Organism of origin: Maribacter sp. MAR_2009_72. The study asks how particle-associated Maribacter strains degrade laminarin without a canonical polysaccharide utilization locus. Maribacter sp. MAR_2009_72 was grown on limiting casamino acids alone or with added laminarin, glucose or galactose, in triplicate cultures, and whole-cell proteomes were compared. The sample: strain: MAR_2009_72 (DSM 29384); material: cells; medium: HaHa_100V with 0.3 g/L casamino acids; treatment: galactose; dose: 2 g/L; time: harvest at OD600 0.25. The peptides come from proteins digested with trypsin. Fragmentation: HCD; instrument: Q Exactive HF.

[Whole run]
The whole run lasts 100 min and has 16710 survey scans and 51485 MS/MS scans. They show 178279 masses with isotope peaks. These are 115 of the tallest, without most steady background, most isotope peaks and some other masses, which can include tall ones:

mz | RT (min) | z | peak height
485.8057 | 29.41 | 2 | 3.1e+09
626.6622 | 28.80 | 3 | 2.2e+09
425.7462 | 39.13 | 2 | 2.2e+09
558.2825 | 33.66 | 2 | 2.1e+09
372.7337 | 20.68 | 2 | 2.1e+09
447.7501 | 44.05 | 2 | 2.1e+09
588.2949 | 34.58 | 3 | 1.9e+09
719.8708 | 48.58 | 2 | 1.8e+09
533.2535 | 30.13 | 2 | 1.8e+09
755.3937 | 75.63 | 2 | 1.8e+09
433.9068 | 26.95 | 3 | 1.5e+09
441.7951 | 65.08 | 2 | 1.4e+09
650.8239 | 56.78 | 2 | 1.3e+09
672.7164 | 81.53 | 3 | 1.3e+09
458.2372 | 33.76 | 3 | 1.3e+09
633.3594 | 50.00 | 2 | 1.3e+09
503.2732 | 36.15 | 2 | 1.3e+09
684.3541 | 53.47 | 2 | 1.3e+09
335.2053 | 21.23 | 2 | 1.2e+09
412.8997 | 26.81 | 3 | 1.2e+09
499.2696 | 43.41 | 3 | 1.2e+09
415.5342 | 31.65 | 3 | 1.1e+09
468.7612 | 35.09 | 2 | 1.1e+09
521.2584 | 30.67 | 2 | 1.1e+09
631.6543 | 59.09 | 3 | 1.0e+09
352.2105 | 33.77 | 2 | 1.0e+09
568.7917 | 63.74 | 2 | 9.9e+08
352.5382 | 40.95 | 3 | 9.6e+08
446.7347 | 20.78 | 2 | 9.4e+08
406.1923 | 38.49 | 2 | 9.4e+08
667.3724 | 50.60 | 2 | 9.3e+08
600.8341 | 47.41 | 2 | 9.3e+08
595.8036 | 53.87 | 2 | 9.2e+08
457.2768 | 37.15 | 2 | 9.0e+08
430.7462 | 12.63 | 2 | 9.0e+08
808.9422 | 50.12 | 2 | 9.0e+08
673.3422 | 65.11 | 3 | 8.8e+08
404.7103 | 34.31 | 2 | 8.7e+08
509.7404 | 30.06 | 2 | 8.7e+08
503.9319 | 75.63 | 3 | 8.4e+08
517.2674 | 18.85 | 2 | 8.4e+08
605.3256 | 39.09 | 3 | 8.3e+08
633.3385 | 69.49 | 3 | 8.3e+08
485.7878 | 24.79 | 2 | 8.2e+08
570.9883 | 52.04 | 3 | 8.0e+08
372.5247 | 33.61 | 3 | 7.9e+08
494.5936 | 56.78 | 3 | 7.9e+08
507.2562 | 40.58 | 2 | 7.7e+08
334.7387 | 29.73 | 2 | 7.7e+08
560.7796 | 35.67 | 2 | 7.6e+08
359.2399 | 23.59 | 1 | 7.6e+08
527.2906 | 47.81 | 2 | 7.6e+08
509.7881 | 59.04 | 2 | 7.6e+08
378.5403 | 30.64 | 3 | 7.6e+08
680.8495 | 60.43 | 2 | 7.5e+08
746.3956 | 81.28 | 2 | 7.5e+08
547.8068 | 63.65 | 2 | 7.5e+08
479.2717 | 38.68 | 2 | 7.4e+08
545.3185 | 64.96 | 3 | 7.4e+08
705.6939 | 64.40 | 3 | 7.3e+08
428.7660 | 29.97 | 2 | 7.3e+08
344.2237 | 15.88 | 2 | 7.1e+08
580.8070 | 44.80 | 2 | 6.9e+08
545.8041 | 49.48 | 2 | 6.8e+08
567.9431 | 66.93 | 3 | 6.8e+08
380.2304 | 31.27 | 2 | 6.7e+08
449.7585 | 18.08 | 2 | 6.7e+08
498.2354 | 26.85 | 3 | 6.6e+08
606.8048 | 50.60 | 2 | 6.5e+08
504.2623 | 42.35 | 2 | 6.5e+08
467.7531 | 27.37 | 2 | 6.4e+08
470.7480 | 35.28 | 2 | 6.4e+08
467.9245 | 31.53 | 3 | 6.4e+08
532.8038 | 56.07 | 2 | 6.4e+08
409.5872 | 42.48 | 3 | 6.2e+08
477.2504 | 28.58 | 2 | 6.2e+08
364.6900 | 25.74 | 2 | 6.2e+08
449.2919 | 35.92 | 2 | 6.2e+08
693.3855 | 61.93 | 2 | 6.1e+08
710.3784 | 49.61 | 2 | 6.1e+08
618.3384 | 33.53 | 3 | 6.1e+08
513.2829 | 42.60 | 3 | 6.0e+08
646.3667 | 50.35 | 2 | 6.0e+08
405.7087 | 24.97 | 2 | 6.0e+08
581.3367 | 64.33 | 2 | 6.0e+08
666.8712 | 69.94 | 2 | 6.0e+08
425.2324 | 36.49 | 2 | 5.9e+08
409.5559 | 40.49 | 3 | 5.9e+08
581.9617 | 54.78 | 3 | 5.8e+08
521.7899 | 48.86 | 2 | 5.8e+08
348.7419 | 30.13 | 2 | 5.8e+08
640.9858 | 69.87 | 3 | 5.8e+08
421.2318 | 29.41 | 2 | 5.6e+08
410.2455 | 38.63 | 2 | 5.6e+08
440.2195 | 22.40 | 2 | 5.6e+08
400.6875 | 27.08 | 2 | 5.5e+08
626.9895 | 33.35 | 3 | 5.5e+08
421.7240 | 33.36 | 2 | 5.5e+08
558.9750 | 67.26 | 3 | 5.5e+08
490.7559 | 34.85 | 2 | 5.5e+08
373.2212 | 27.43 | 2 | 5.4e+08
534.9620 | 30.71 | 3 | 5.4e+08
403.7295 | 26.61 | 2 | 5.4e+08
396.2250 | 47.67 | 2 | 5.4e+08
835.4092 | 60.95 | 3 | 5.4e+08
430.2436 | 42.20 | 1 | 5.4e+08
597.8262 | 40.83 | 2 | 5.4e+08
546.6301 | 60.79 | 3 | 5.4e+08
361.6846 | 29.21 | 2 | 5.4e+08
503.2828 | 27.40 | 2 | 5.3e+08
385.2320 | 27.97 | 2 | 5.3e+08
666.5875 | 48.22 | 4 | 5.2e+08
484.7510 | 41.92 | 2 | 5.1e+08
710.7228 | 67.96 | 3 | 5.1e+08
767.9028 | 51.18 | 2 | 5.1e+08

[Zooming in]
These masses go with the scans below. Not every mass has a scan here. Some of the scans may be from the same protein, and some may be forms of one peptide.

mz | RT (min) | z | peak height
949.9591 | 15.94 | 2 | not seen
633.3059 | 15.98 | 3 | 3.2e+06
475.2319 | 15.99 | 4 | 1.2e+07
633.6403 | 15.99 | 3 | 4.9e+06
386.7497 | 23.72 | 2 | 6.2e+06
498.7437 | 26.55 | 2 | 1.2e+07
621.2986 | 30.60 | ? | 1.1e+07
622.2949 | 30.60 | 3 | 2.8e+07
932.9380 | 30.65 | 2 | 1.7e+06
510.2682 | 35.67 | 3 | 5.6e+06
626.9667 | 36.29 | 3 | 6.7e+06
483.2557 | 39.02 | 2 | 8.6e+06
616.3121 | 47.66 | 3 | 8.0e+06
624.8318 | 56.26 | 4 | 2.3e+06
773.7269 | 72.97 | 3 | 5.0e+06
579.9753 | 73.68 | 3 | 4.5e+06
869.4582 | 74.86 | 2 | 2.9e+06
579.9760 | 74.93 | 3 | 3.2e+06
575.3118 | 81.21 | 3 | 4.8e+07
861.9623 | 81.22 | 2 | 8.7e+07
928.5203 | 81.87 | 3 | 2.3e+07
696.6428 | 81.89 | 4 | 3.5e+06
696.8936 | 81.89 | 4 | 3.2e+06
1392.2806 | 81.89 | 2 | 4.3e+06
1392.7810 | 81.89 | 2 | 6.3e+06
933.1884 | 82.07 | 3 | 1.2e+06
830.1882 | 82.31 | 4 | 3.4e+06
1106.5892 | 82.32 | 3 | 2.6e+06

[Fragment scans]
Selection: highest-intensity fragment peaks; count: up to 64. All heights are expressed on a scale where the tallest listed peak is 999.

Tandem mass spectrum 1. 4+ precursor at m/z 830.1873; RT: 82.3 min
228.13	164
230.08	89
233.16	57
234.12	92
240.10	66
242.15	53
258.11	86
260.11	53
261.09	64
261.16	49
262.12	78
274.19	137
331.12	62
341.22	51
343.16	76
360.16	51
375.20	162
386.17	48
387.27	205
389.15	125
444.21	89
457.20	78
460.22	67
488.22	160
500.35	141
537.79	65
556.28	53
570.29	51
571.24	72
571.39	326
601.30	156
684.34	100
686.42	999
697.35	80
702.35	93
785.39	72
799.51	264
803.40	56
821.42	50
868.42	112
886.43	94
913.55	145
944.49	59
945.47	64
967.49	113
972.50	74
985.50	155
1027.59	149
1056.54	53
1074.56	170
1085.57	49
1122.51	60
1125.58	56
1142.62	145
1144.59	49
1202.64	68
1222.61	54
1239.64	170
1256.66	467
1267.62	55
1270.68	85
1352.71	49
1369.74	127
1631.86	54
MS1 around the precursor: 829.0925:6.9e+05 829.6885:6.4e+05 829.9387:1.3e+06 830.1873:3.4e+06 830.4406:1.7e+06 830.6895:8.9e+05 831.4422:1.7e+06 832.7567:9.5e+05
Possible sequences:
1. AGMEVLTTTVAQEQLINFINDNNIDALLVR picked at isotope +2 (prob. 80%)
2. AGMEVLTTTVAQEQLIN(deam)FINDNNIDALLVR picked at isotope +1 (prob. 10%)
A deamidated peptide is hard to tell from a heavier isotope of the unmodified one.
Peak labels for the first candidate: 228.13 -> int. IN; 230.08 -> int. ND; 233.16 -> int. FI-CO; 234.12 -> int. NF-CO; 240.10 -> int. QE-H2O; 242.15 -> int. QL; 258.11 -> int. QE; 260.11 -> b3; 261.09 -> int. ME; 261.16 -> int. FI; 262.12 -> int. NF; 274.19 -> y2; 341.22 -> int. LIN; 343.16 -> int. IND; 360.16 -> int. MEV; 375.20 -> int. INF; 386.17 -> int. QEQ; 387.27 -> y3; 389.15 -> b4; 457.20 -> int. AQEQ; 460.22 -> a5; 488.22 -> b5; 500.35 -> y4; 571.39 -> y5; 601.30 -> b6; 684.34 -> b7-H2O; 686.42 -> y6; 702.35 -> b7; 785.39 -> b8-H2O; 799.51 -> y7; 803.40 -> b8; 886.43 -> b9-H2O; 913.55 -> y8; 985.50 -> b10-H2O; 1027.59 -> y9; 1056.54 -> b11-H2O; 1074.56 -> b11; 1125.58 -> y10-NH3; 1142.62 -> y10; 1239.64 -> y11-NH3; 1256.66 -> y11; 1352.71 -> y12-NH3; 1369.74 -> y12

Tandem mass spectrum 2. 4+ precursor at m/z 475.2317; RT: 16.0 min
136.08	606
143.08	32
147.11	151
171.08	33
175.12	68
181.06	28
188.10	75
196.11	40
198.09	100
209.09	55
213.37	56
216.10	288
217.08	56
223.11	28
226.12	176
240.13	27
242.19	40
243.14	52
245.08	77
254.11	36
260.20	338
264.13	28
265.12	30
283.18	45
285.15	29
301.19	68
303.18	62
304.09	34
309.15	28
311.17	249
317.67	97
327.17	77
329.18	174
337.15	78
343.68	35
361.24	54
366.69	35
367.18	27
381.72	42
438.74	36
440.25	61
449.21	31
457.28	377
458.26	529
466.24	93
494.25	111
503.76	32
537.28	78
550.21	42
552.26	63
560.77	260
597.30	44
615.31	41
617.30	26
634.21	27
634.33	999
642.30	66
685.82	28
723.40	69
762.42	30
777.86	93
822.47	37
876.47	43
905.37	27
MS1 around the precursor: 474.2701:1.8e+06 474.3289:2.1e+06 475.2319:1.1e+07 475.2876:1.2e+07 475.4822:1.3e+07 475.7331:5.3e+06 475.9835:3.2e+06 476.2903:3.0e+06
Possible sequences:
1. NTKPSSYDENKPAYQR (prob. 99%)
Peak labels: 136.08 -> Imm-Y; 175.12 -> y1; 188.10 -> a2; 198.09 -> b2-H2O; 216.10 -> b2; 217.08 -> int. DE-CO; 243.14 -> int. NK; 245.08 -> int. DE; 303.18 -> y2; 309.15 -> y5-NH3^2; 317.67 -> y5^2; 327.17 -> b3-NH3; 381.72 -> y6^2; 438.74 -> y7^2; 449.21 -> y3-NH3; 466.24 -> y3; 494.25 -> y8-H2O^2; 537.28 -> y4; 550.21 -> int. PSSYD; 552.26 -> y9-NH3^2; 560.77 -> y9^2; 597.30 -> b6-H2O; 615.31 -> b6; 617.30 -> y5-NH3; 634.33 -> y5; 642.30 -> y10^2; 685.82 -> y11^2; 762.42 -> y6; 777.86 -> y13^2; 876.47 -> y7

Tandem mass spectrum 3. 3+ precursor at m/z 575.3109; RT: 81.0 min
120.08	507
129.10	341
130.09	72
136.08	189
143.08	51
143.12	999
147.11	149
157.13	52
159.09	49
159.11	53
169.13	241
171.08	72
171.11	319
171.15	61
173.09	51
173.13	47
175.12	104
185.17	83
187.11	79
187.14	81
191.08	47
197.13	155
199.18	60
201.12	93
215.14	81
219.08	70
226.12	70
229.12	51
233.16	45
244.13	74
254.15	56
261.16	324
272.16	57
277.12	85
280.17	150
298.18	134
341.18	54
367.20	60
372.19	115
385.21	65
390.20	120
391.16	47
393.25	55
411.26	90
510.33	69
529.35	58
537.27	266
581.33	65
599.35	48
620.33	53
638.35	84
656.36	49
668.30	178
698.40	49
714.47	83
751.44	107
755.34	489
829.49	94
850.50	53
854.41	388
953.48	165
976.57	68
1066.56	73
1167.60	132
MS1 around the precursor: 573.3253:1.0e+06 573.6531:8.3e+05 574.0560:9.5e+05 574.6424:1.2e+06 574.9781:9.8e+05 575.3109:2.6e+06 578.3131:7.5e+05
Possible sequences:
1. GITSPVTLVVSMFENK picked at isotope +2 (prob. 99%)
Peak labels: 120.08 -> Imm-F; 129.10 -> y1-H2O; 130.09 -> y1-NH3; 143.12 -> a2; 147.11 -> y1; 159.11 -> int. VS-CO; 169.13 -> int. PV-CO; 171.11 -> b2; 173.13 -> int. VT-CO; 187.11 -> int. VS; 187.14 -> int. IT-CO; 191.08 -> int. SM-CO; 197.13 -> int. PV; 201.12 -> int. VT; 215.14 -> int. IT; 219.08 -> int. SM; 244.13 -> y2-NH3; 254.15 -> b3-H2O; 261.16 -> y2; 272.16 -> b3; 277.12 -> int. FE; 280.17 -> int. PVT-H2O; 298.18 -> int. PVT; 341.18 -> b4-H2O; 372.19 -> y3-H2O; 385.21 -> int. TSPV; 390.20 -> y3; 391.16 -> int. FEN; 411.26 -> int. PVTL; 510.33 -> int. PVTLV; 537.27 -> y4; 638.35 -> b7-H2O; 656.36 -> b7; 668.30 -> y5; 751.44 -> b8-H2O; 755.34 -> y6; 850.50 -> b9-H2O; 854.41 -> y7; 953.48 -> y8; 1066.56 -> y9; 1167.60 -> y10

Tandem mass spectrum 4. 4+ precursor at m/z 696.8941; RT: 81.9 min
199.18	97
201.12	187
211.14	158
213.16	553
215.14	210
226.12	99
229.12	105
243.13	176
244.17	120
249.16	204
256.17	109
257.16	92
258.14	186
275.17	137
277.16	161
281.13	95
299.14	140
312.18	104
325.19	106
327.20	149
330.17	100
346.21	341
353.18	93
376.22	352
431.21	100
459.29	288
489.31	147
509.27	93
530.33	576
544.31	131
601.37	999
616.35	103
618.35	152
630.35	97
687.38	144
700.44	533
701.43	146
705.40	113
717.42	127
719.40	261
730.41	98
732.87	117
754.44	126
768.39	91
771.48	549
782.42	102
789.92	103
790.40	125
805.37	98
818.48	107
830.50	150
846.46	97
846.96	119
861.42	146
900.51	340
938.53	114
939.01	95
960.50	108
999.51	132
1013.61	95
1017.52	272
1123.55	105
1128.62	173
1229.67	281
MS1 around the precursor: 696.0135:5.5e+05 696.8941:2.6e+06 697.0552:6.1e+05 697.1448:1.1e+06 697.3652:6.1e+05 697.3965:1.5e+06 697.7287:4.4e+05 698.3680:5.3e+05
Possible sequences:
1. VIYIETPSNPLLTITDLEAVAALAQK picked at isotope +1 (prob. 99%)
Peak labels: 201.12 -> int. DL-CO; 211.14 -> int. PL; 213.16 -> b2; 215.14 -> int. LT; 229.12 -> int. DL; 243.13 -> int. IE; 249.16 -> int. IY-CO; 256.17 -> int. AAL; 257.16 -> y2-H2O; 258.14 -> y2-NH3; 275.17 -> y2; 277.16 -> int. IY; 281.13 -> int. PSN-H2O; 299.14 -> int. PSN; 325.19 -> int. NPL; 327.20 -> int. AALA; 330.17 -> int. ITD; 346.21 -> y3; 376.22 -> b3; 431.21 -> int. TITD; 459.29 -> y4; 489.31 -> b4; 509.27 -> int. PSNPL; 530.33 -> y5; 601.37 -> y6; 618.35 -> b5; 700.44 -> y7; 719.40 -> b6; 754.44 -> y8-NH3; 771.48 -> y8; 900.51 -> y9; 999.51 -> b9-H2O; 1017.52 -> b9; 1128.62 -> y11; 1229.67 -> y12

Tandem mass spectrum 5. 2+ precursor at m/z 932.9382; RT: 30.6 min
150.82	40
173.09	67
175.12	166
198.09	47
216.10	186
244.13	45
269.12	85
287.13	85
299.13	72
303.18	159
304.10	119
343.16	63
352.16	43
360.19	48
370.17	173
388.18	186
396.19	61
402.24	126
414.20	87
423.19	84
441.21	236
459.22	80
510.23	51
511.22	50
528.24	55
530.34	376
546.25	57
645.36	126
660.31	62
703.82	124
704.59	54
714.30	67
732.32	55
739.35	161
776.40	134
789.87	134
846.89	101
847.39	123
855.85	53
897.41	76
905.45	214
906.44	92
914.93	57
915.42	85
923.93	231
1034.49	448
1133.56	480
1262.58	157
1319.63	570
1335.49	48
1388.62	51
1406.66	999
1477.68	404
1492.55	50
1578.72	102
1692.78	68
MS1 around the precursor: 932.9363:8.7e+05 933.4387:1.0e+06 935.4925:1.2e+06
Possible sequences:
1. ATNTASGEVEEMDKVQR (prob. 99%)
Peak labels: 173.09 -> b2; 175.12 -> y1; 198.09 -> int. TN-H2O; 216.10 -> int. TN; 244.13 -> int. DK; 269.12 -> b3-H2O; 287.13 -> b3; 303.18 -> y2; 360.19 -> a4; 370.17 -> b4-H2O; 388.18 -> b4; 402.24 -> y3; 441.21 -> b5-H2O; 459.22 -> b5; 528.24 -> b6-H2O; 530.34 -> y4; 546.25 -> b6; 645.36 -> y5; 660.31 -> y11^2; 703.82 -> y12^2; 714.30 -> b8-H2O; 732.32 -> b8; 739.35 -> y13^2; 776.40 -> y6; 789.87 -> y14^2; 846.89 -> y15^2; 847.39 -> y15^2+i; 897.41 -> y16^2; 905.45 -> y7; 923.93 -> p-H2O^2; 1034.49 -> y8; 1133.56 -> y9; 1262.58 -> y10; 1319.63 -> y11; 1388.62 -> y12-H2O; 1406.66 -> y12; 1477.68 -> y13; 1578.72 -> y14; 1692.78 -> y15

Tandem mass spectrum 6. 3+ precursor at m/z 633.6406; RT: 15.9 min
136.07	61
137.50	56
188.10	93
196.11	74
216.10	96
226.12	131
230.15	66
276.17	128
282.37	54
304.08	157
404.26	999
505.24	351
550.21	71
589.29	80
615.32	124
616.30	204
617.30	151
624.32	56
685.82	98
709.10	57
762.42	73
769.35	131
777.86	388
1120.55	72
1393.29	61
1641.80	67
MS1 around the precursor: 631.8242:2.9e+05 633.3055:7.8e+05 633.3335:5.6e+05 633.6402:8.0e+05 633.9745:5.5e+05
Possible sequences:
1. NTKPSSYDENKPAYQR picked at isotope +1 (prob. 90%)
Peak labels: 136.07 -> Imm-Y; 188.10 -> a2; 216.10 -> b2; 550.21 -> int. PSSYD; 615.32 -> b6; 617.30 -> y5-NH3; 685.82 -> y11^2; 762.42 -> y6; 769.35 -> y13-NH3^2; 777.86 -> y13^2; 1120.55 -> y9

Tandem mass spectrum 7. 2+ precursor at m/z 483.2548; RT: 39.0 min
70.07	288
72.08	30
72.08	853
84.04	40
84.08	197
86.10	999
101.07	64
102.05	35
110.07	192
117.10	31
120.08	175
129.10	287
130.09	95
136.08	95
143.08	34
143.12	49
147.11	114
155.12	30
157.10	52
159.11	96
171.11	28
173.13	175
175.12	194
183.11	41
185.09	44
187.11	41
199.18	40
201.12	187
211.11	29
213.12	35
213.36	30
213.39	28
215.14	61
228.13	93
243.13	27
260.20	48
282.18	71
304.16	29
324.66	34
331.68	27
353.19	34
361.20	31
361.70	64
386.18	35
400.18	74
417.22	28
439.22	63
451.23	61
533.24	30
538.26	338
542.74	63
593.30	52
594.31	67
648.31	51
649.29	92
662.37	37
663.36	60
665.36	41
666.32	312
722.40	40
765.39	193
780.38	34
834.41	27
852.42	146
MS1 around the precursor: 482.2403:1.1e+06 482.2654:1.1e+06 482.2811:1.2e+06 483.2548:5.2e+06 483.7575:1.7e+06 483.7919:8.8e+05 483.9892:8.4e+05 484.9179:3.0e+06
Possible sequences:
1. LSVQSFER (prob. 99%)
From: histidine kinase (SAMN05192540_1320, A0A1H4LJP6, Maribacter dokdonensis)
Peak labels: 72.08 -> Imm-V; 84.04 -> Imm-E-H2O; 86.10 -> Imm-L/I; 101.07 -> Imm-Q; 102.05 -> Imm-E; 120.08 -> Imm-F; 159.11 -> int. SV-CO; 173.13 -> a2; 175.12 -> y1; 183.11 -> b2-H2O; 187.11 -> int. SV; 201.12 -> b2; 228.13 -> int. VQ; 282.18 -> b3-H2O; 304.16 -> y2; 324.66 -> y5-H2O^2; 451.23 -> y3; 538.26 -> y4; 648.31 -> y5-H2O; 649.29 -> y5-NH3; 666.32 -> y5; 765.39 -> y6; 834.41 -> y7-H2O; 852.42 -> y7

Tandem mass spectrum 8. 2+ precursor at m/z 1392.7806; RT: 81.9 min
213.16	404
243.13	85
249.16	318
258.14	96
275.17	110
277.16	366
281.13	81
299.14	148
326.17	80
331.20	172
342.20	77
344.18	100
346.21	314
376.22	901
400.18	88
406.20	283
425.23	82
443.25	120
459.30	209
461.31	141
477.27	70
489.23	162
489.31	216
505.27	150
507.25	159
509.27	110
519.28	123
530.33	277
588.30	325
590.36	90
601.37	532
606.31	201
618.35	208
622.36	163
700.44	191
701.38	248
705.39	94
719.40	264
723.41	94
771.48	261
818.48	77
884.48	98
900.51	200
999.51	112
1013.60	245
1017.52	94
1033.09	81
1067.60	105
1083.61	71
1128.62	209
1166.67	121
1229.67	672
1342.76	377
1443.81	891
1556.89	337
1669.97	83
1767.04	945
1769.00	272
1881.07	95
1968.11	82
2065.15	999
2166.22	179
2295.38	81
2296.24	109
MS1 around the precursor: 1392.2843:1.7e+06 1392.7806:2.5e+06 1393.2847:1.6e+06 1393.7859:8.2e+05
Possible sequences:
1. VIYIETPSNPLLTITDLEAVAALAQK picked at isotope +1 (prob. 99%)
Peak labels: 213.16 -> b2; 243.13 -> int. IE; 249.16 -> int. IY-CO; 258.14 -> y2-NH3; 275.17 -> y2; 277.16 -> int. IY; 281.13 -> int. PSN-H2O; 299.14 -> int. PSN; 326.17 -> int. IET-H2O; 344.18 -> int. IET; 346.21 -> y3; 376.22 -> b3; 400.18 -> int. TPSN; 406.20 -> int. YIE; 443.25 -> int. ITDL; 461.31 -> a4; 489.31 -> b4; 507.25 -> int. YIET; 509.27 -> int. PSNPL; 519.28 -> int. IYIE; 530.33 -> y5; 590.36 -> a5; 601.37 -> y6; 618.35 -> b5; 622.36 -> int. PSNPLL; 700.44 -> y7; 701.38 -> b6-H2O; 719.40 -> b6; 771.48 -> y8; 900.51 -> y9; 999.51 -> b9-H2O; 1013.60 -> y10; 1017.52 -> b9; 1033.09 -> y20^2; 1083.61 -> y21^2; 1128.62 -> y11; 1229.67 -> y12; 1342.76 -> y13; 1443.81 -> y14; 1556.89 -> y15; 1669.97 -> y16; 1767.04 -> y17; 1881.07 -> y18; 1968.11 -> y19; 2065.15 -> y20; 2166.22 -> y21

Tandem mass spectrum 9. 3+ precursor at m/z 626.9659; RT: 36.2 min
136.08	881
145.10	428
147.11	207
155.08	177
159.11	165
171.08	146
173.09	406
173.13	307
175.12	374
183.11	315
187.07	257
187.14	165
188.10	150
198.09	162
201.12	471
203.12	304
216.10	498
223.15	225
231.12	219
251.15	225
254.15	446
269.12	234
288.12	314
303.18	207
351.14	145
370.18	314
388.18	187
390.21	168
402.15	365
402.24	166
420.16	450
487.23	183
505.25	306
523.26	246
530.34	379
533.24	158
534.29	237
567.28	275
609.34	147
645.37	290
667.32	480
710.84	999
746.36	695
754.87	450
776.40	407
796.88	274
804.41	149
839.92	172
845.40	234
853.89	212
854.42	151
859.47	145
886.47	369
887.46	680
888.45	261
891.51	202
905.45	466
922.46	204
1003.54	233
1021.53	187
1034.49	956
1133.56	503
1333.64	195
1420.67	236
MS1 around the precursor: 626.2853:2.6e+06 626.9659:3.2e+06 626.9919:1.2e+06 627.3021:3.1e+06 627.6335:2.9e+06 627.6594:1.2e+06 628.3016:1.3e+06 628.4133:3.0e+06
Relative to scan 5, this peptide measures about 14.01 Da heavier. The peaks in common include scan 5's y2, y3, y4, y5, y6, y7, y8 and y9. Shifted by that mass, divided by the ion's charge: scan 5's y11 to 1333.64, y11^2 to 667.32, y12 to 1420.67, y12^2 to 710.84, y13^2 to 746.36.
Possible sequences:
1. ATNTASGE(me)VEEMDKVQR (prob. 90%)
Peak labels: 145.10 -> a2; 155.08 -> b2-H2O; 173.09 -> b2; 175.12 -> y1; 188.10 -> int. TN-CO; 198.09 -> int. TN-H2O; 216.10 -> int. TN; 269.12 -> b3-H2O; 288.12 -> int. SGE(me); 303.18 -> y2; 370.18 -> b4-H2O; 388.18 -> b4; 402.24 -> y3; 530.34 -> y4; 567.28 -> y9^2; 645.37 -> y5; 667.32 -> y11^2; 710.84 -> y12^2; 746.36 -> y13^2; 776.40 -> y6; 796.88 -> y14^2; 845.40 -> b9; 853.89 -> y15^2; 905.45 -> y7; 1034.49 -> y8; 1133.56 -> y9; 1333.64 -> y11; 1420.67 -> y12

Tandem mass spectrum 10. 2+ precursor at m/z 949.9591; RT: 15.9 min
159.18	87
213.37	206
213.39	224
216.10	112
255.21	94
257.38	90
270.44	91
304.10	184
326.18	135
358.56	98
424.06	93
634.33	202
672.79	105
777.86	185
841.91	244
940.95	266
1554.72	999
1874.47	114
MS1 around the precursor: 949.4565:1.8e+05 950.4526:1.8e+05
Possible sequences:
1. NTKPSSYDENKPAYQR picked at isotope +1 (prob. 60%)
Peak labels: 216.10 -> b2; 326.18 -> b3-H2O; 634.33 -> y5; 777.86 -> y13^2; 841.91 -> y14^2; 940.95 -> p-NH3^2; 1554.72 -> y13

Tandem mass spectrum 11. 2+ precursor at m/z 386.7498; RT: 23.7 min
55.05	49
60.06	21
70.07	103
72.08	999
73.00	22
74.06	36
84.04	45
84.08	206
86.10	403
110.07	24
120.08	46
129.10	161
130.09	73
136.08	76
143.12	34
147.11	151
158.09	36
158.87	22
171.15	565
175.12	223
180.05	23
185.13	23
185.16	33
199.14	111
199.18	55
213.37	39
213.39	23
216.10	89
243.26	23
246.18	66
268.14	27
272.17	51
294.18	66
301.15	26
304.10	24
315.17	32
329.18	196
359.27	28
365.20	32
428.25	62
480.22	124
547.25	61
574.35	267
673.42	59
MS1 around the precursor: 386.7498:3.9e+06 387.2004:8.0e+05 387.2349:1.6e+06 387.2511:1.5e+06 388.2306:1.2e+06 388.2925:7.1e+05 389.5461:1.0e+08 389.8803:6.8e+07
Possible sequences:
1. VVTNLVK (prob. 75%)
From: histidine kinase (SAMN05192540_1320, A0A1H4LJP6, Maribacter dokdonensis), if the peptide is right
Peak labels: 72.08 -> Imm-V; 74.06 -> Imm-T; 84.08 -> Imm-K-NH3; 86.10 -> Imm-L/I; 129.10 -> y1-H2O; 130.09 -> y1-NH3; 147.11 -> y1; 171.15 -> a2; 199.14 -> b2; 216.10 -> int. TN; 246.18 -> y2; 315.17 -> int. VTN; 329.18 -> int. TNL; 359.27 -> y3; 428.25 -> int. VTNL; 574.35 -> y5; 673.42 -> y6

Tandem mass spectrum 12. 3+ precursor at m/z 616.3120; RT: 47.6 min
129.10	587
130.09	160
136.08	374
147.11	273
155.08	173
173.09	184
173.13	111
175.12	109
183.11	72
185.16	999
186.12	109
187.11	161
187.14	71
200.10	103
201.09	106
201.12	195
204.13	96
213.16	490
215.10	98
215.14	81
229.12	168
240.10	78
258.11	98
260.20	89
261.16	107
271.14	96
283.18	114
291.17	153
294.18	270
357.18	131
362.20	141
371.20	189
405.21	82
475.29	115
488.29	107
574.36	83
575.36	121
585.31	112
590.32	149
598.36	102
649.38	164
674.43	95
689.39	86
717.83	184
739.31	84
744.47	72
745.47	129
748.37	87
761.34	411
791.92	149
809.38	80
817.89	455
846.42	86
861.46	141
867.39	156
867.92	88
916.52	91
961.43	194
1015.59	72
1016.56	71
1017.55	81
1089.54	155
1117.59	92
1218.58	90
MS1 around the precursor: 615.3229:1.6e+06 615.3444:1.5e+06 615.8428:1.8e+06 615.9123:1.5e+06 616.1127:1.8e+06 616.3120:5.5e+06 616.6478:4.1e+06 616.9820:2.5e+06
Possible sequences:
1. IVISSEEKDNFYQFK (prob. 99%)
Peak labels: 129.10 -> y1-H2O; 130.09 -> y1-NH3; 136.08 -> Imm-Y; 147.11 -> y1; 173.13 -> int. IS-CO; 183.11 -> int. IS-H2O; 185.16 -> a2; 201.12 -> int. IS; 213.16 -> b2; 294.18 -> y2; 405.21 -> y3-NH3; 585.31 -> y4; 717.83 -> y11^2; 761.34 -> y12^2; 809.38 -> y13-NH3^2; 817.89 -> y13^2; 846.42 -> y6; 961.43 -> y7; 1089.54 -> y8; 1218.58 -> y9
Probable co-eluting peptide: AAGAVIMEPIMK, charge 2, m/z 615.83; its peaks: 200.10 -> b3; 271.14 -> b4; 488.29 -> y4; 748.37 -> y6; 861.46 -> y7

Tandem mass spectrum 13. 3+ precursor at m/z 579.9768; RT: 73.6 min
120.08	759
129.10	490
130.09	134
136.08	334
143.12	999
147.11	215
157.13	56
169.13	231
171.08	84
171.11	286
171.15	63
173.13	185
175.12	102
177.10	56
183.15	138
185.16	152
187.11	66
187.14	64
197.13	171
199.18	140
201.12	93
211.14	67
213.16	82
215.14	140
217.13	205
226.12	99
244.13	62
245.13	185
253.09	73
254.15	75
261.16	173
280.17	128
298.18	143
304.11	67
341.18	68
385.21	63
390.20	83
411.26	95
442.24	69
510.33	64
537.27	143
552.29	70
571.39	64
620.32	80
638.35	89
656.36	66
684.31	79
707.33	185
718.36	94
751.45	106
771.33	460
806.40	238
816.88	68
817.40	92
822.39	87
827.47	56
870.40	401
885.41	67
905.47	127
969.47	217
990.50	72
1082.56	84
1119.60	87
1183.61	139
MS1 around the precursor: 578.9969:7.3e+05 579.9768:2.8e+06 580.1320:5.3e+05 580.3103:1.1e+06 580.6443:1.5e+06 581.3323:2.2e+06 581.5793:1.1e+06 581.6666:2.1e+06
Possible sequences:
1. GITSPVTLVVSM(ox)FENK (prob. 99%)
Peak labels: 120.08 -> Imm-F; 129.10 -> y1-H2O; 130.09 -> y1-NH3; 143.12 -> a2; 147.11 -> y1; 169.13 -> int. PV-CO; 171.11 -> b2; 173.13 -> int. VT-CO; 185.16 -> int. LV-CO; 187.11 -> int. VS; 187.14 -> int. IT-CO; 197.13 -> int. PV; 201.12 -> int. VT; 213.16 -> int. LV; 215.14 -> int. IT; 244.13 -> y2-NH3; 254.15 -> b3-H2O; 261.16 -> y2; 280.17 -> int. PVT-H2O; 298.18 -> int. PVT; 341.18 -> b4-H2O; 385.21 -> int. TSPV; 390.20 -> y3; 411.26 -> int. PVTL; 510.33 -> int. PVTLV; 537.27 -> y4; 638.35 -> b7-H2O; 656.36 -> b7; 684.31 -> y5; 707.33 -> y6-CH4SO; 771.33 -> y6; 806.40 -> y7-CH4SO; 870.40 -> y7; 905.47 -> y8-CH4SO; 969.47 -> y8; 1082.56 -> y9; 1119.60 -> y10-CH4SO; 1183.61 -> y10

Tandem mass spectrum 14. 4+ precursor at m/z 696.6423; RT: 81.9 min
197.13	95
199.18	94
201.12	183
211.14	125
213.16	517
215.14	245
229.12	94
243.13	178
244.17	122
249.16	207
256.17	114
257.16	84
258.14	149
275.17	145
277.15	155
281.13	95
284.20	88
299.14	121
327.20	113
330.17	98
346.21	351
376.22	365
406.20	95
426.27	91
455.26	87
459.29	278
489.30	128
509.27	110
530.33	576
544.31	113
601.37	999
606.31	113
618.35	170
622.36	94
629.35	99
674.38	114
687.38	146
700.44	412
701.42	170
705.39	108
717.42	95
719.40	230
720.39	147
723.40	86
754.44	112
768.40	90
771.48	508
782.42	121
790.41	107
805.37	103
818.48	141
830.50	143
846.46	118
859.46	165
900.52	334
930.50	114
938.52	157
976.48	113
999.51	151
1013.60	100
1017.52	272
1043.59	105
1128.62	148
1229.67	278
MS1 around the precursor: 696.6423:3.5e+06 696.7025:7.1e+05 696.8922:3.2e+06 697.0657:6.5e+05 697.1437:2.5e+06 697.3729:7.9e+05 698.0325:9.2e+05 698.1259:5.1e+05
Possible sequences:
1. VIYIETPSNPLLTITDLEAVAALAQK (prob. 99%)
Peak labels: 197.13 -> int. LT-H2O; 201.12 -> int. DL-CO; 211.14 -> int. PL; 213.16 -> b2; 215.14 -> int. LT; 229.12 -> int. DL; 243.13 -> int. IE; 249.16 -> int. IY-CO; 256.17 -> int. AAL; 257.16 -> y2-H2O; 258.14 -> y2-NH3; 275.17 -> y2; 277.15 -> int. IY; 281.13 -> int. PSN-H2O; 299.14 -> int. PSN; 327.20 -> int. AALA; 330.17 -> int. ITD; 346.21 -> y3; 376.22 -> b3; 406.20 -> int. YIE; 459.29 -> y4; 489.30 -> b4; 509.27 -> int. PSNPL; 530.33 -> y5; 601.37 -> y6; 618.35 -> b5; 700.44 -> y7; 719.40 -> b6; 754.44 -> y8-NH3; 771.48 -> y8; 900.52 -> y9; 999.51 -> b9-H2O; 1013.60 -> y10; 1017.52 -> b9; 1128.62 -> y11; 1229.67 -> y12

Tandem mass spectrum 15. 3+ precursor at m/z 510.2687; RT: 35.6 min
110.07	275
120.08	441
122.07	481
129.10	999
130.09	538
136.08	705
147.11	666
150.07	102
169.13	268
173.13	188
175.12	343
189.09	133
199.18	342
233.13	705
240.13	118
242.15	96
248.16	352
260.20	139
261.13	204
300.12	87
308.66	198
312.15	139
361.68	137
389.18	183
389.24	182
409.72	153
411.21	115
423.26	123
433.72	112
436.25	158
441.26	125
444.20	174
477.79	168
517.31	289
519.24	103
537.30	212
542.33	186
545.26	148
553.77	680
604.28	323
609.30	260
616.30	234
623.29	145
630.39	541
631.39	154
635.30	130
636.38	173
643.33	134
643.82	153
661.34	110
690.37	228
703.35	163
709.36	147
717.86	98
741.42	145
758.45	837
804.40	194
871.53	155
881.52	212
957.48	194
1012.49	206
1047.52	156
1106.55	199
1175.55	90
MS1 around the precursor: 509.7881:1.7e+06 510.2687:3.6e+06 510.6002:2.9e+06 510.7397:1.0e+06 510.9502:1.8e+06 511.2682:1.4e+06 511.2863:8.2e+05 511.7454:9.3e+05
Possible sequences:
1. DDRVHVVVPSYSR (prob. 50%)
Peak labels: 110.07 -> Imm-H; 136.08 -> Imm-Y; 175.12 -> y1; 312.15 -> b5^2; 361.68 -> b6^2; 411.21 -> b7^2; 609.30 -> y5; 623.29 -> b5; 804.40 -> b7-NH3

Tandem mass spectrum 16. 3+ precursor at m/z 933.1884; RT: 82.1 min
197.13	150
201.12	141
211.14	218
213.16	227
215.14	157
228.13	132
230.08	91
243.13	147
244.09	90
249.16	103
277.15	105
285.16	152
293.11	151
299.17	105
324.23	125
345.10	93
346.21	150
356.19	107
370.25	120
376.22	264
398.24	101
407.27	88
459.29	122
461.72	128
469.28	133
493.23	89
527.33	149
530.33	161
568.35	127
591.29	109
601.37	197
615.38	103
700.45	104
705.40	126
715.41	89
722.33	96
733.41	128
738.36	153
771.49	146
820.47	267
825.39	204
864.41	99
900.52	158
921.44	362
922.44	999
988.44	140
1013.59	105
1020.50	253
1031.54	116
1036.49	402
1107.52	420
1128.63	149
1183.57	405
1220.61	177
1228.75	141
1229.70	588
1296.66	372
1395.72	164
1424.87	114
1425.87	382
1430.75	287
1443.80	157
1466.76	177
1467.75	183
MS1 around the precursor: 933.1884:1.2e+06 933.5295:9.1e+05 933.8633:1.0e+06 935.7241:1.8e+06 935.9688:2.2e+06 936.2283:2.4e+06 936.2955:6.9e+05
Against scan 14, this peptide measures about 14.00 Da heavier. The peaks in common include scan 14's b3, y3, y4, y5, y6, y9, y10 and y11. Shifted by that mass: scan 14's b6 to 733.41, b9 to 1031.54.
Possible sequences:
1. VIYIE(me)TPSNPLLTITDLEAVAALAQK (prob. 85%)
Peak labels: 213.16 -> b2; 346.21 -> y3; 376.22 -> b3; 459.29 -> y4; 530.33 -> y5; 601.37 -> y6; 715.41 -> b6-H2O; 733.41 -> b6; 900.52 -> y9; 1013.59 -> y10; 1031.54 -> b9; 1128.63 -> y11; 1443.80 -> y14

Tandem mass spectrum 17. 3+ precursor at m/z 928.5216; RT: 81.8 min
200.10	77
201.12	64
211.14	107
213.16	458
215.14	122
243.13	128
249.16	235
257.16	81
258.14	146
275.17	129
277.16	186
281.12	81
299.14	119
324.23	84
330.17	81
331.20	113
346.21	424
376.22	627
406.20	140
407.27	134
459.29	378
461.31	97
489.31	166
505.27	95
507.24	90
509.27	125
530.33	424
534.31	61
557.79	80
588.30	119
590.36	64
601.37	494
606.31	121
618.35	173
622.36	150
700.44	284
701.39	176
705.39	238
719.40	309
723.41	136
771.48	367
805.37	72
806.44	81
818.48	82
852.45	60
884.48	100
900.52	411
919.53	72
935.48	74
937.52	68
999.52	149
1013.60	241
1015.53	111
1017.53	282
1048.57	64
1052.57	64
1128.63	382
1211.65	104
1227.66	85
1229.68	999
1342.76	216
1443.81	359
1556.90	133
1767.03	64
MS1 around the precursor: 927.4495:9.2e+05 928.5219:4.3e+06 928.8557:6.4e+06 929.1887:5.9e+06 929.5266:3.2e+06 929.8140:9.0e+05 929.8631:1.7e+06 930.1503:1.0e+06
The same neutral mass as scan 14, at another charge and at about the same time. Recurring here: that scan's y4, y5, y6, y7, y9, y10, y11 and y12.
Possible sequences:
1. VIYIETPSNPLLTITDLEAVAALAQK (prob. 99%)
Peak labels: 200.10 -> int. AQ; 211.14 -> int. PL; 213.16 -> b2; 215.14 -> int. LT; 243.13 -> int. IE; 249.16 -> int. IY-CO; 257.16 -> y2-H2O; 258.14 -> y2-NH3; 275.17 -> y2; 277.16 -> int. IY; 281.12 -> int. PSN-H2O; 299.14 -> int. PSN; 324.23 -> int. PLL; 330.17 -> int. ITD; 346.21 -> y3; 376.22 -> b3; 406.20 -> int. YIE; 459.29 -> y4; 461.31 -> a4; 489.31 -> b4; 507.24 -> int. YIET; 509.27 -> int. PSNPL; 530.33 -> y5; 601.37 -> y6; 618.35 -> b5; 622.36 -> int. PSNPLL; 700.44 -> y7; 701.39 -> b6-H2O; 719.40 -> b6; 900.52 -> y9; 999.52 -> b9-H2O; 1013.60 -> y10; 1017.53 -> b9; 1128.63 -> y11; 1227.66 -> b11; 1229.68 -> y12; 1342.76 -> y13; 1443.81 -> y14; 1556.90 -> y15; 1767.03 -> y17

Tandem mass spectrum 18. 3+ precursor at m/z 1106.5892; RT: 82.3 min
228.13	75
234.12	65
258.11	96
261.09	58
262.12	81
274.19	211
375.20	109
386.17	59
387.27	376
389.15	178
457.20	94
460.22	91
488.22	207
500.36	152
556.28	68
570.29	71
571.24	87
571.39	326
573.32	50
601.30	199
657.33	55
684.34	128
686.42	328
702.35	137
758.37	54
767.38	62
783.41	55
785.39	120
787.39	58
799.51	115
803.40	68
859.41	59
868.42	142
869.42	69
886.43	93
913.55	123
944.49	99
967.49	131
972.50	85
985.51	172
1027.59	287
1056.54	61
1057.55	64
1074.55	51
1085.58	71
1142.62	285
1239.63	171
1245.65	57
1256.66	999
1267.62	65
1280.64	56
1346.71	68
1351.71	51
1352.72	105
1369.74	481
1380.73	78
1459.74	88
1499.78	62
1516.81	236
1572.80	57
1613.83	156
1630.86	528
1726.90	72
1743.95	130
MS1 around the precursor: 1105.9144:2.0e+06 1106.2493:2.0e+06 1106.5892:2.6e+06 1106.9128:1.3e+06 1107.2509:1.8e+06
Possible sequences:
1. AGMEVLTTTVAQEQLINFINDNNIDALLVR picked at isotope +2 (prob. 98%)
Peak labels: 228.13 -> int. IN; 234.12 -> int. NF-CO; 258.11 -> int. QE; 261.09 -> int. ME; 262.12 -> int. NF; 274.19 -> y2; 375.20 -> int. INF; 386.17 -> int. QEQ; 387.27 -> y3; 389.15 -> b4; 457.20 -> int. AQEQ; 460.22 -> a5; 488.22 -> b5; 500.36 -> y4; 571.39 -> y5; 601.30 -> b6; 684.34 -> b7-H2O; 686.42 -> y6; 702.35 -> b7; 785.39 -> b8-H2O; 799.51 -> y7; 803.40 -> b8; 886.43 -> b9-H2O; 913.55 -> y8; 985.51 -> b10-H2O; 1027.59 -> y9; 1056.54 -> b11-H2O; 1057.55 -> b11-H2O+i; 1074.55 -> b11; 1142.62 -> y10; 1239.63 -> y11-NH3; 1256.66 -> y11; 1352.72 -> y12-NH3; 1369.74 -> y12; 1499.78 -> y13-NH3; 1516.81 -> y13; 1572.80 -> b15; 1613.83 -> y14-NH3; 1630.86 -> y14; 1726.90 -> y15-NH3; 1743.95 -> y15

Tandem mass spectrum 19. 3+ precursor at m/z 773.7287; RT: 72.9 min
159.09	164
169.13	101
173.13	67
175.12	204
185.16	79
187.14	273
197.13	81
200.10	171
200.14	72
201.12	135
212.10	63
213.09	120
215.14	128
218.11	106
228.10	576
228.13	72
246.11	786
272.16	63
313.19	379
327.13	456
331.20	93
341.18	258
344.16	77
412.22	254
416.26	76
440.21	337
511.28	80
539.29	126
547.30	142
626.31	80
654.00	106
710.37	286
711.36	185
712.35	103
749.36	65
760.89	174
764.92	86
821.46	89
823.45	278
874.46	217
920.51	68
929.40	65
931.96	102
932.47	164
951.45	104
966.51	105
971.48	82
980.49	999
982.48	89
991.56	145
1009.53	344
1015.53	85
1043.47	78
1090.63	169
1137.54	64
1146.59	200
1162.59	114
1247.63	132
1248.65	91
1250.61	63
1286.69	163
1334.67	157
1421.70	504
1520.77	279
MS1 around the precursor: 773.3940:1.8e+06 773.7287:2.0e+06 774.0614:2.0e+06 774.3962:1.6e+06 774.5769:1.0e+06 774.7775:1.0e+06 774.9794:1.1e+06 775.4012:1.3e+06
Possible sequences:
1. SGTLPDNIVSSTHWLYMIQR picked at isotope +1 (prob. 99%)
Peak labels: 159.09 -> Imm-W; 175.12 -> y1; 187.14 -> int. TL-CO; 197.13 -> int. TL-H2O; 200.14 -> int. NI-CO; 213.09 -> int. PD; 215.14 -> int. TL; 218.11 -> a3; 228.10 -> b3-H2O; 228.13 -> int. NI; 246.11 -> b3; 272.16 -> int. GTL; 327.13 -> int. PDN; 341.18 -> b4-H2O; 416.26 -> y3; 440.21 -> int. LPDN; 539.29 -> int. PDNIV; 547.30 -> y4; 710.37 -> y5; 711.36 -> y11^2; 760.89 -> y12^2; 823.45 -> y6; 874.46 -> y14^2; 931.96 -> y15^2; 932.47 -> y15^2+i; 971.48 -> y16-H2O^2; 980.49 -> y16^2; 1009.53 -> y7; 1146.59 -> y8; 1247.63 -> y9; 1334.67 -> y10; 1421.70 -> y11; 1520.77 -> y12

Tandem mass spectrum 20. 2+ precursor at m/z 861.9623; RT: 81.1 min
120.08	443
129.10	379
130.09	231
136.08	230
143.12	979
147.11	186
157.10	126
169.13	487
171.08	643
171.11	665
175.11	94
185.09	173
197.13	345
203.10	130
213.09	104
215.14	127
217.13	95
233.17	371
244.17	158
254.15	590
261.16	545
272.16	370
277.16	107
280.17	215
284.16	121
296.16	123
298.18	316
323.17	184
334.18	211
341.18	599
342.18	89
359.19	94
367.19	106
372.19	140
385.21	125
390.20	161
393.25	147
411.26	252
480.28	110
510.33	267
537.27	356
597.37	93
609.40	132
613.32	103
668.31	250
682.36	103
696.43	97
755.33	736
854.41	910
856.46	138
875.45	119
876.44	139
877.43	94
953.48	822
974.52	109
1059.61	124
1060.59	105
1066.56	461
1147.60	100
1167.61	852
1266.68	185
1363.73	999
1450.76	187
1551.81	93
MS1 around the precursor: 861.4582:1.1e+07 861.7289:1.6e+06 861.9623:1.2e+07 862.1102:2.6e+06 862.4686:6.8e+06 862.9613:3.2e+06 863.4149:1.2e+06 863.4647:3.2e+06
Possible sequences:
1. GITSPVTLVVSMFENK picked at isotope +1 (prob. 99%)
Peak labels: 120.08 -> Imm-F; 129.10 -> y1-H2O; 130.09 -> y1-NH3; 143.12 -> a2; 147.11 -> y1; 157.10 -> int. SP-CO; 169.13 -> int. PV-CO; 171.11 -> b2; 185.09 -> int. SP; 197.13 -> int. PV; 215.14 -> int. IT; 244.17 -> a3; 254.15 -> b3-H2O; 261.16 -> y2; 272.16 -> b3; 280.17 -> int. PVT-H2O; 284.16 -> int. SPV; 298.18 -> int. PVT; 341.18 -> b4-H2O; 359.19 -> b4; 372.19 -> y3-H2O; 385.21 -> int. TSPV; 390.20 -> y3; 411.26 -> int. PVTL; 510.33 -> int. PVTLV; 537.27 -> y4; 609.40 -> int. PVTLVV; 668.31 -> y5; 682.36 -> y12^2; 755.33 -> y6; 854.41 -> y7; 953.48 -> y8; 1066.56 -> y9; 1167.61 -> y10; 1266.68 -> y11; 1363.73 -> y12; 1450.76 -> y13; 1551.81 -> y14

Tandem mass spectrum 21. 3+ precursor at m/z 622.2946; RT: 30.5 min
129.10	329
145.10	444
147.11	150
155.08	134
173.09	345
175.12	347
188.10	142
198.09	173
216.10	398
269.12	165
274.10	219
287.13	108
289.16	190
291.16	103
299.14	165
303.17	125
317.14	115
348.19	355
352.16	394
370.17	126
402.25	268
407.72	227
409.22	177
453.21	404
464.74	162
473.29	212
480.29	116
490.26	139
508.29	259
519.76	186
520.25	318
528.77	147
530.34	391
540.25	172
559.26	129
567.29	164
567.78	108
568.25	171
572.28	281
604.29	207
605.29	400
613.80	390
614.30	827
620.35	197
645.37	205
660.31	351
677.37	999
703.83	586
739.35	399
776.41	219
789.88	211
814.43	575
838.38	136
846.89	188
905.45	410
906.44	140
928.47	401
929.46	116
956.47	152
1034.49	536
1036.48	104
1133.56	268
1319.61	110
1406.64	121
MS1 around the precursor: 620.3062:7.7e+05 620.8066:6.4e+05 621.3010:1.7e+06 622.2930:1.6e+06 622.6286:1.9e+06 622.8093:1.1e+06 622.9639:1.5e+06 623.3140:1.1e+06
The same neutral mass as scan 5, in a different charge state and at about the same time. The peaks in common include that scan's y9, y11, y11^2, y12, y12^2, y13^2, y14^2 and y15^2.
Possible sequences:
1. ATNTASGEVEEMDKVQR (prob. 99%)
Peak labels: 145.10 -> a2; 155.08 -> b2-H2O; 173.09 -> b2; 175.12 -> y1; 198.09 -> int. ASG-H2O; 216.10 -> int. ASG; 269.12 -> b3-H2O; 274.10 -> int. SGE; 287.13 -> b3; 299.14 -> int. TNT-H2O; 303.17 -> y2; 317.14 -> int. TNT; 370.17 -> b4-H2O; 402.25 -> y3; 530.34 -> y4; 567.29 -> y9^2; 645.37 -> y5; 660.31 -> y11^2; 703.83 -> y12^2; 739.35 -> y13^2; 776.41 -> y6; 789.88 -> y14^2; 838.38 -> y15-NH3^2; 846.89 -> y15^2; 905.45 -> y7; 1034.49 -> y8; 1133.56 -> y9; 1319.61 -> y11; 1406.64 -> y12

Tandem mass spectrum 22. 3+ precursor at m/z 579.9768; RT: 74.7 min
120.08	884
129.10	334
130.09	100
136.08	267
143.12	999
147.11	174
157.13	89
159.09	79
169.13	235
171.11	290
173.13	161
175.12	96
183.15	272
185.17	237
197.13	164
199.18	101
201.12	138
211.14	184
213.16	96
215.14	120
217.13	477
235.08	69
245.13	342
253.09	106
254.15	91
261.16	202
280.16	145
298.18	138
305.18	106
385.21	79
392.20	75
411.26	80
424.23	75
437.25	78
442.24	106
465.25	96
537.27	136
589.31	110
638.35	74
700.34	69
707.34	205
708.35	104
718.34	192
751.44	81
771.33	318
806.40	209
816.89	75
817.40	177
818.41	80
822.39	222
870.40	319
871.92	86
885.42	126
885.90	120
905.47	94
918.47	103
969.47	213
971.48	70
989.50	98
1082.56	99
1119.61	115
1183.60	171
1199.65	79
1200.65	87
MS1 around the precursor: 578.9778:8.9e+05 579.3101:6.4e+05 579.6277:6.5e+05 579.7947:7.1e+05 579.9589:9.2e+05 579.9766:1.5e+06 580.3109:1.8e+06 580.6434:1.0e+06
The same precursor as scan 13. Recurring here: that scan's y1, y2, y4, y6, y7, y8, y9 and y10.
Possible sequences:
1. GITSPVTLVVSM(ox)FENK (prob. 99%)
Peak labels: 120.08 -> Imm-F; 129.10 -> y1-H2O; 130.09 -> y1-NH3; 143.12 -> a2; 147.11 -> y1; 171.11 -> b2; 254.15 -> b3-H2O; 261.16 -> y2; 280.16 -> int. PVT-H2O; 298.18 -> int. PVT; 385.21 -> int. TSPV; 411.26 -> int. PVTL; 537.27 -> y4; 638.35 -> b7-H2O; 707.34 -> y6-CH4SO; 751.44 -> b8-H2O; 771.33 -> y6; 806.40 -> y7-CH4SO; 870.40 -> y7; 905.47 -> y8-CH4SO; 969.47 -> y8; 1082.56 -> y9; 1183.60 -> y10

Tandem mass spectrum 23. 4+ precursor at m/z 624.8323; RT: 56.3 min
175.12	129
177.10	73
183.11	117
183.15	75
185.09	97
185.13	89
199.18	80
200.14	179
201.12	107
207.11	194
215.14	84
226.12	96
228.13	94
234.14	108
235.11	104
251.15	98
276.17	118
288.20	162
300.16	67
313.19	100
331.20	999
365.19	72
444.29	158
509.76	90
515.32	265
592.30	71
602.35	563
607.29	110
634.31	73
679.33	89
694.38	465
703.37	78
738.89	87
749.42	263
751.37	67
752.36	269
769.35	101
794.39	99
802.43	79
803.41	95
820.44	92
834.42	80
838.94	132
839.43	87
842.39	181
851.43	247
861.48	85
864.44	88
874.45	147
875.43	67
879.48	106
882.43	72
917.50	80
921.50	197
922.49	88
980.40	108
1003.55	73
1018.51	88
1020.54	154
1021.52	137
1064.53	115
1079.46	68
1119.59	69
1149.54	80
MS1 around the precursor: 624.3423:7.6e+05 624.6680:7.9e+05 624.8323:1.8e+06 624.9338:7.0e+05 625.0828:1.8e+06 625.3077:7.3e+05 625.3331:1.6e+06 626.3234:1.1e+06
Possible sequences:
1. FKQGTTTEQIDKVEAAFSALPSK (prob. 99%)
Peak labels: 185.09 -> int. PS; 185.13 -> int. AL; 207.11 -> int. FS-CO; 234.14 -> y2; 235.11 -> int. FS; 276.17 -> b2; 300.16 -> int. VEA; 313.19 -> y3-H2O; 331.20 -> y3; 444.29 -> y4; 515.32 -> y5; 602.35 -> y6; 738.89 -> b13^2; 749.42 -> y7; 794.39 -> b14-H2O^2; 802.43 -> y15^2; 803.41 -> b14^2; 820.44 -> y8; 838.94 -> b15^2; 874.45 -> b16^2; 875.43 -> b8-H2O; 917.50 -> y17^2; 1018.51 -> y19^2; 1020.54 -> y10; 1119.59 -> y11

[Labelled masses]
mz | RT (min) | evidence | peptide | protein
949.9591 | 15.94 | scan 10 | NTKPSSYDENKPAYQR picked at isotope +1 (uncertain) | -
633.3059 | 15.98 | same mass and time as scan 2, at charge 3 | NTKPSSYDENKPAYQR | -
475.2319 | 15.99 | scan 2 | NTKPSSYDENKPAYQR | -
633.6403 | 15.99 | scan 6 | NTKPSSYDENKPAYQR picked at isotope +1 | -
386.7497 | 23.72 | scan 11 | VVTNLVK (uncertain) | histidine kinase (A0A1H4LJP6), if the peptide is right
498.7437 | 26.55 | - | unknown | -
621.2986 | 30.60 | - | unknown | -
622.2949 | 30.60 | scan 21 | ATNTASGEVEEMDKVQR | -
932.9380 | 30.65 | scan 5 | ATNTASGEVEEMDKVQR | -
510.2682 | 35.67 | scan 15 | DDRVHVVVPSYSR (uncertain) | -
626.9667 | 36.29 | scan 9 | ATNTASGE(me)VEEMDKVQR | -
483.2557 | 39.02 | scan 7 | LSVQSFER | histidine kinase (A0A1H4LJP6)
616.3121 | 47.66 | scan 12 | IVISSEEKDNFYQFK | -
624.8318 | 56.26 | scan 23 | FKQGTTTEQIDKVEAAFSALPSK | -
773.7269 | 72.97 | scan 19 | SGTLPDNIVSSTHWLYMIQR picked at isotope +1 | -
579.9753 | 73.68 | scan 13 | GITSPVTLVVSM(ox)FENK | -
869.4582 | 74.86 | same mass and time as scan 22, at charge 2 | GITSPVTLVVSM(ox)FENK | -
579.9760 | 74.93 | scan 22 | GITSPVTLVVSM(ox)FENK | -
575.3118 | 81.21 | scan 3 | GITSPVTLVVSMFENK picked at isotope +2 | -
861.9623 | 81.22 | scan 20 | GITSPVTLVVSMFENK picked at isotope +1 | -
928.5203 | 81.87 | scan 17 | VIYIETPSNPLLTITDLEAVAALAQK | -
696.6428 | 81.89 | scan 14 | VIYIETPSNPLLTITDLEAVAALAQK | -
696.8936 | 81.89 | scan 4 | VIYIETPSNPLLTITDLEAVAALAQK picked at isotope +1 | -
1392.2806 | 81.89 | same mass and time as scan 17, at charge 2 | VIYIETPSNPLLTITDLEAVAALAQK | -
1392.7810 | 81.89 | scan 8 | VIYIETPSNPLLTITDLEAVAALAQK picked at isotope +1 | -
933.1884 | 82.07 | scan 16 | VIYIE(me)TPSNPLLTITDLEAVAALAQK | -
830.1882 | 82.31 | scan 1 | AGMEVLTTTVAQEQLINFINDNNIDALLVR picked at isotope +2 (uncertain) | -
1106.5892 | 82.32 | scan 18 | AGMEVLTTTVAQEQLINFINDNNIDALLVR picked at isotope +2 | -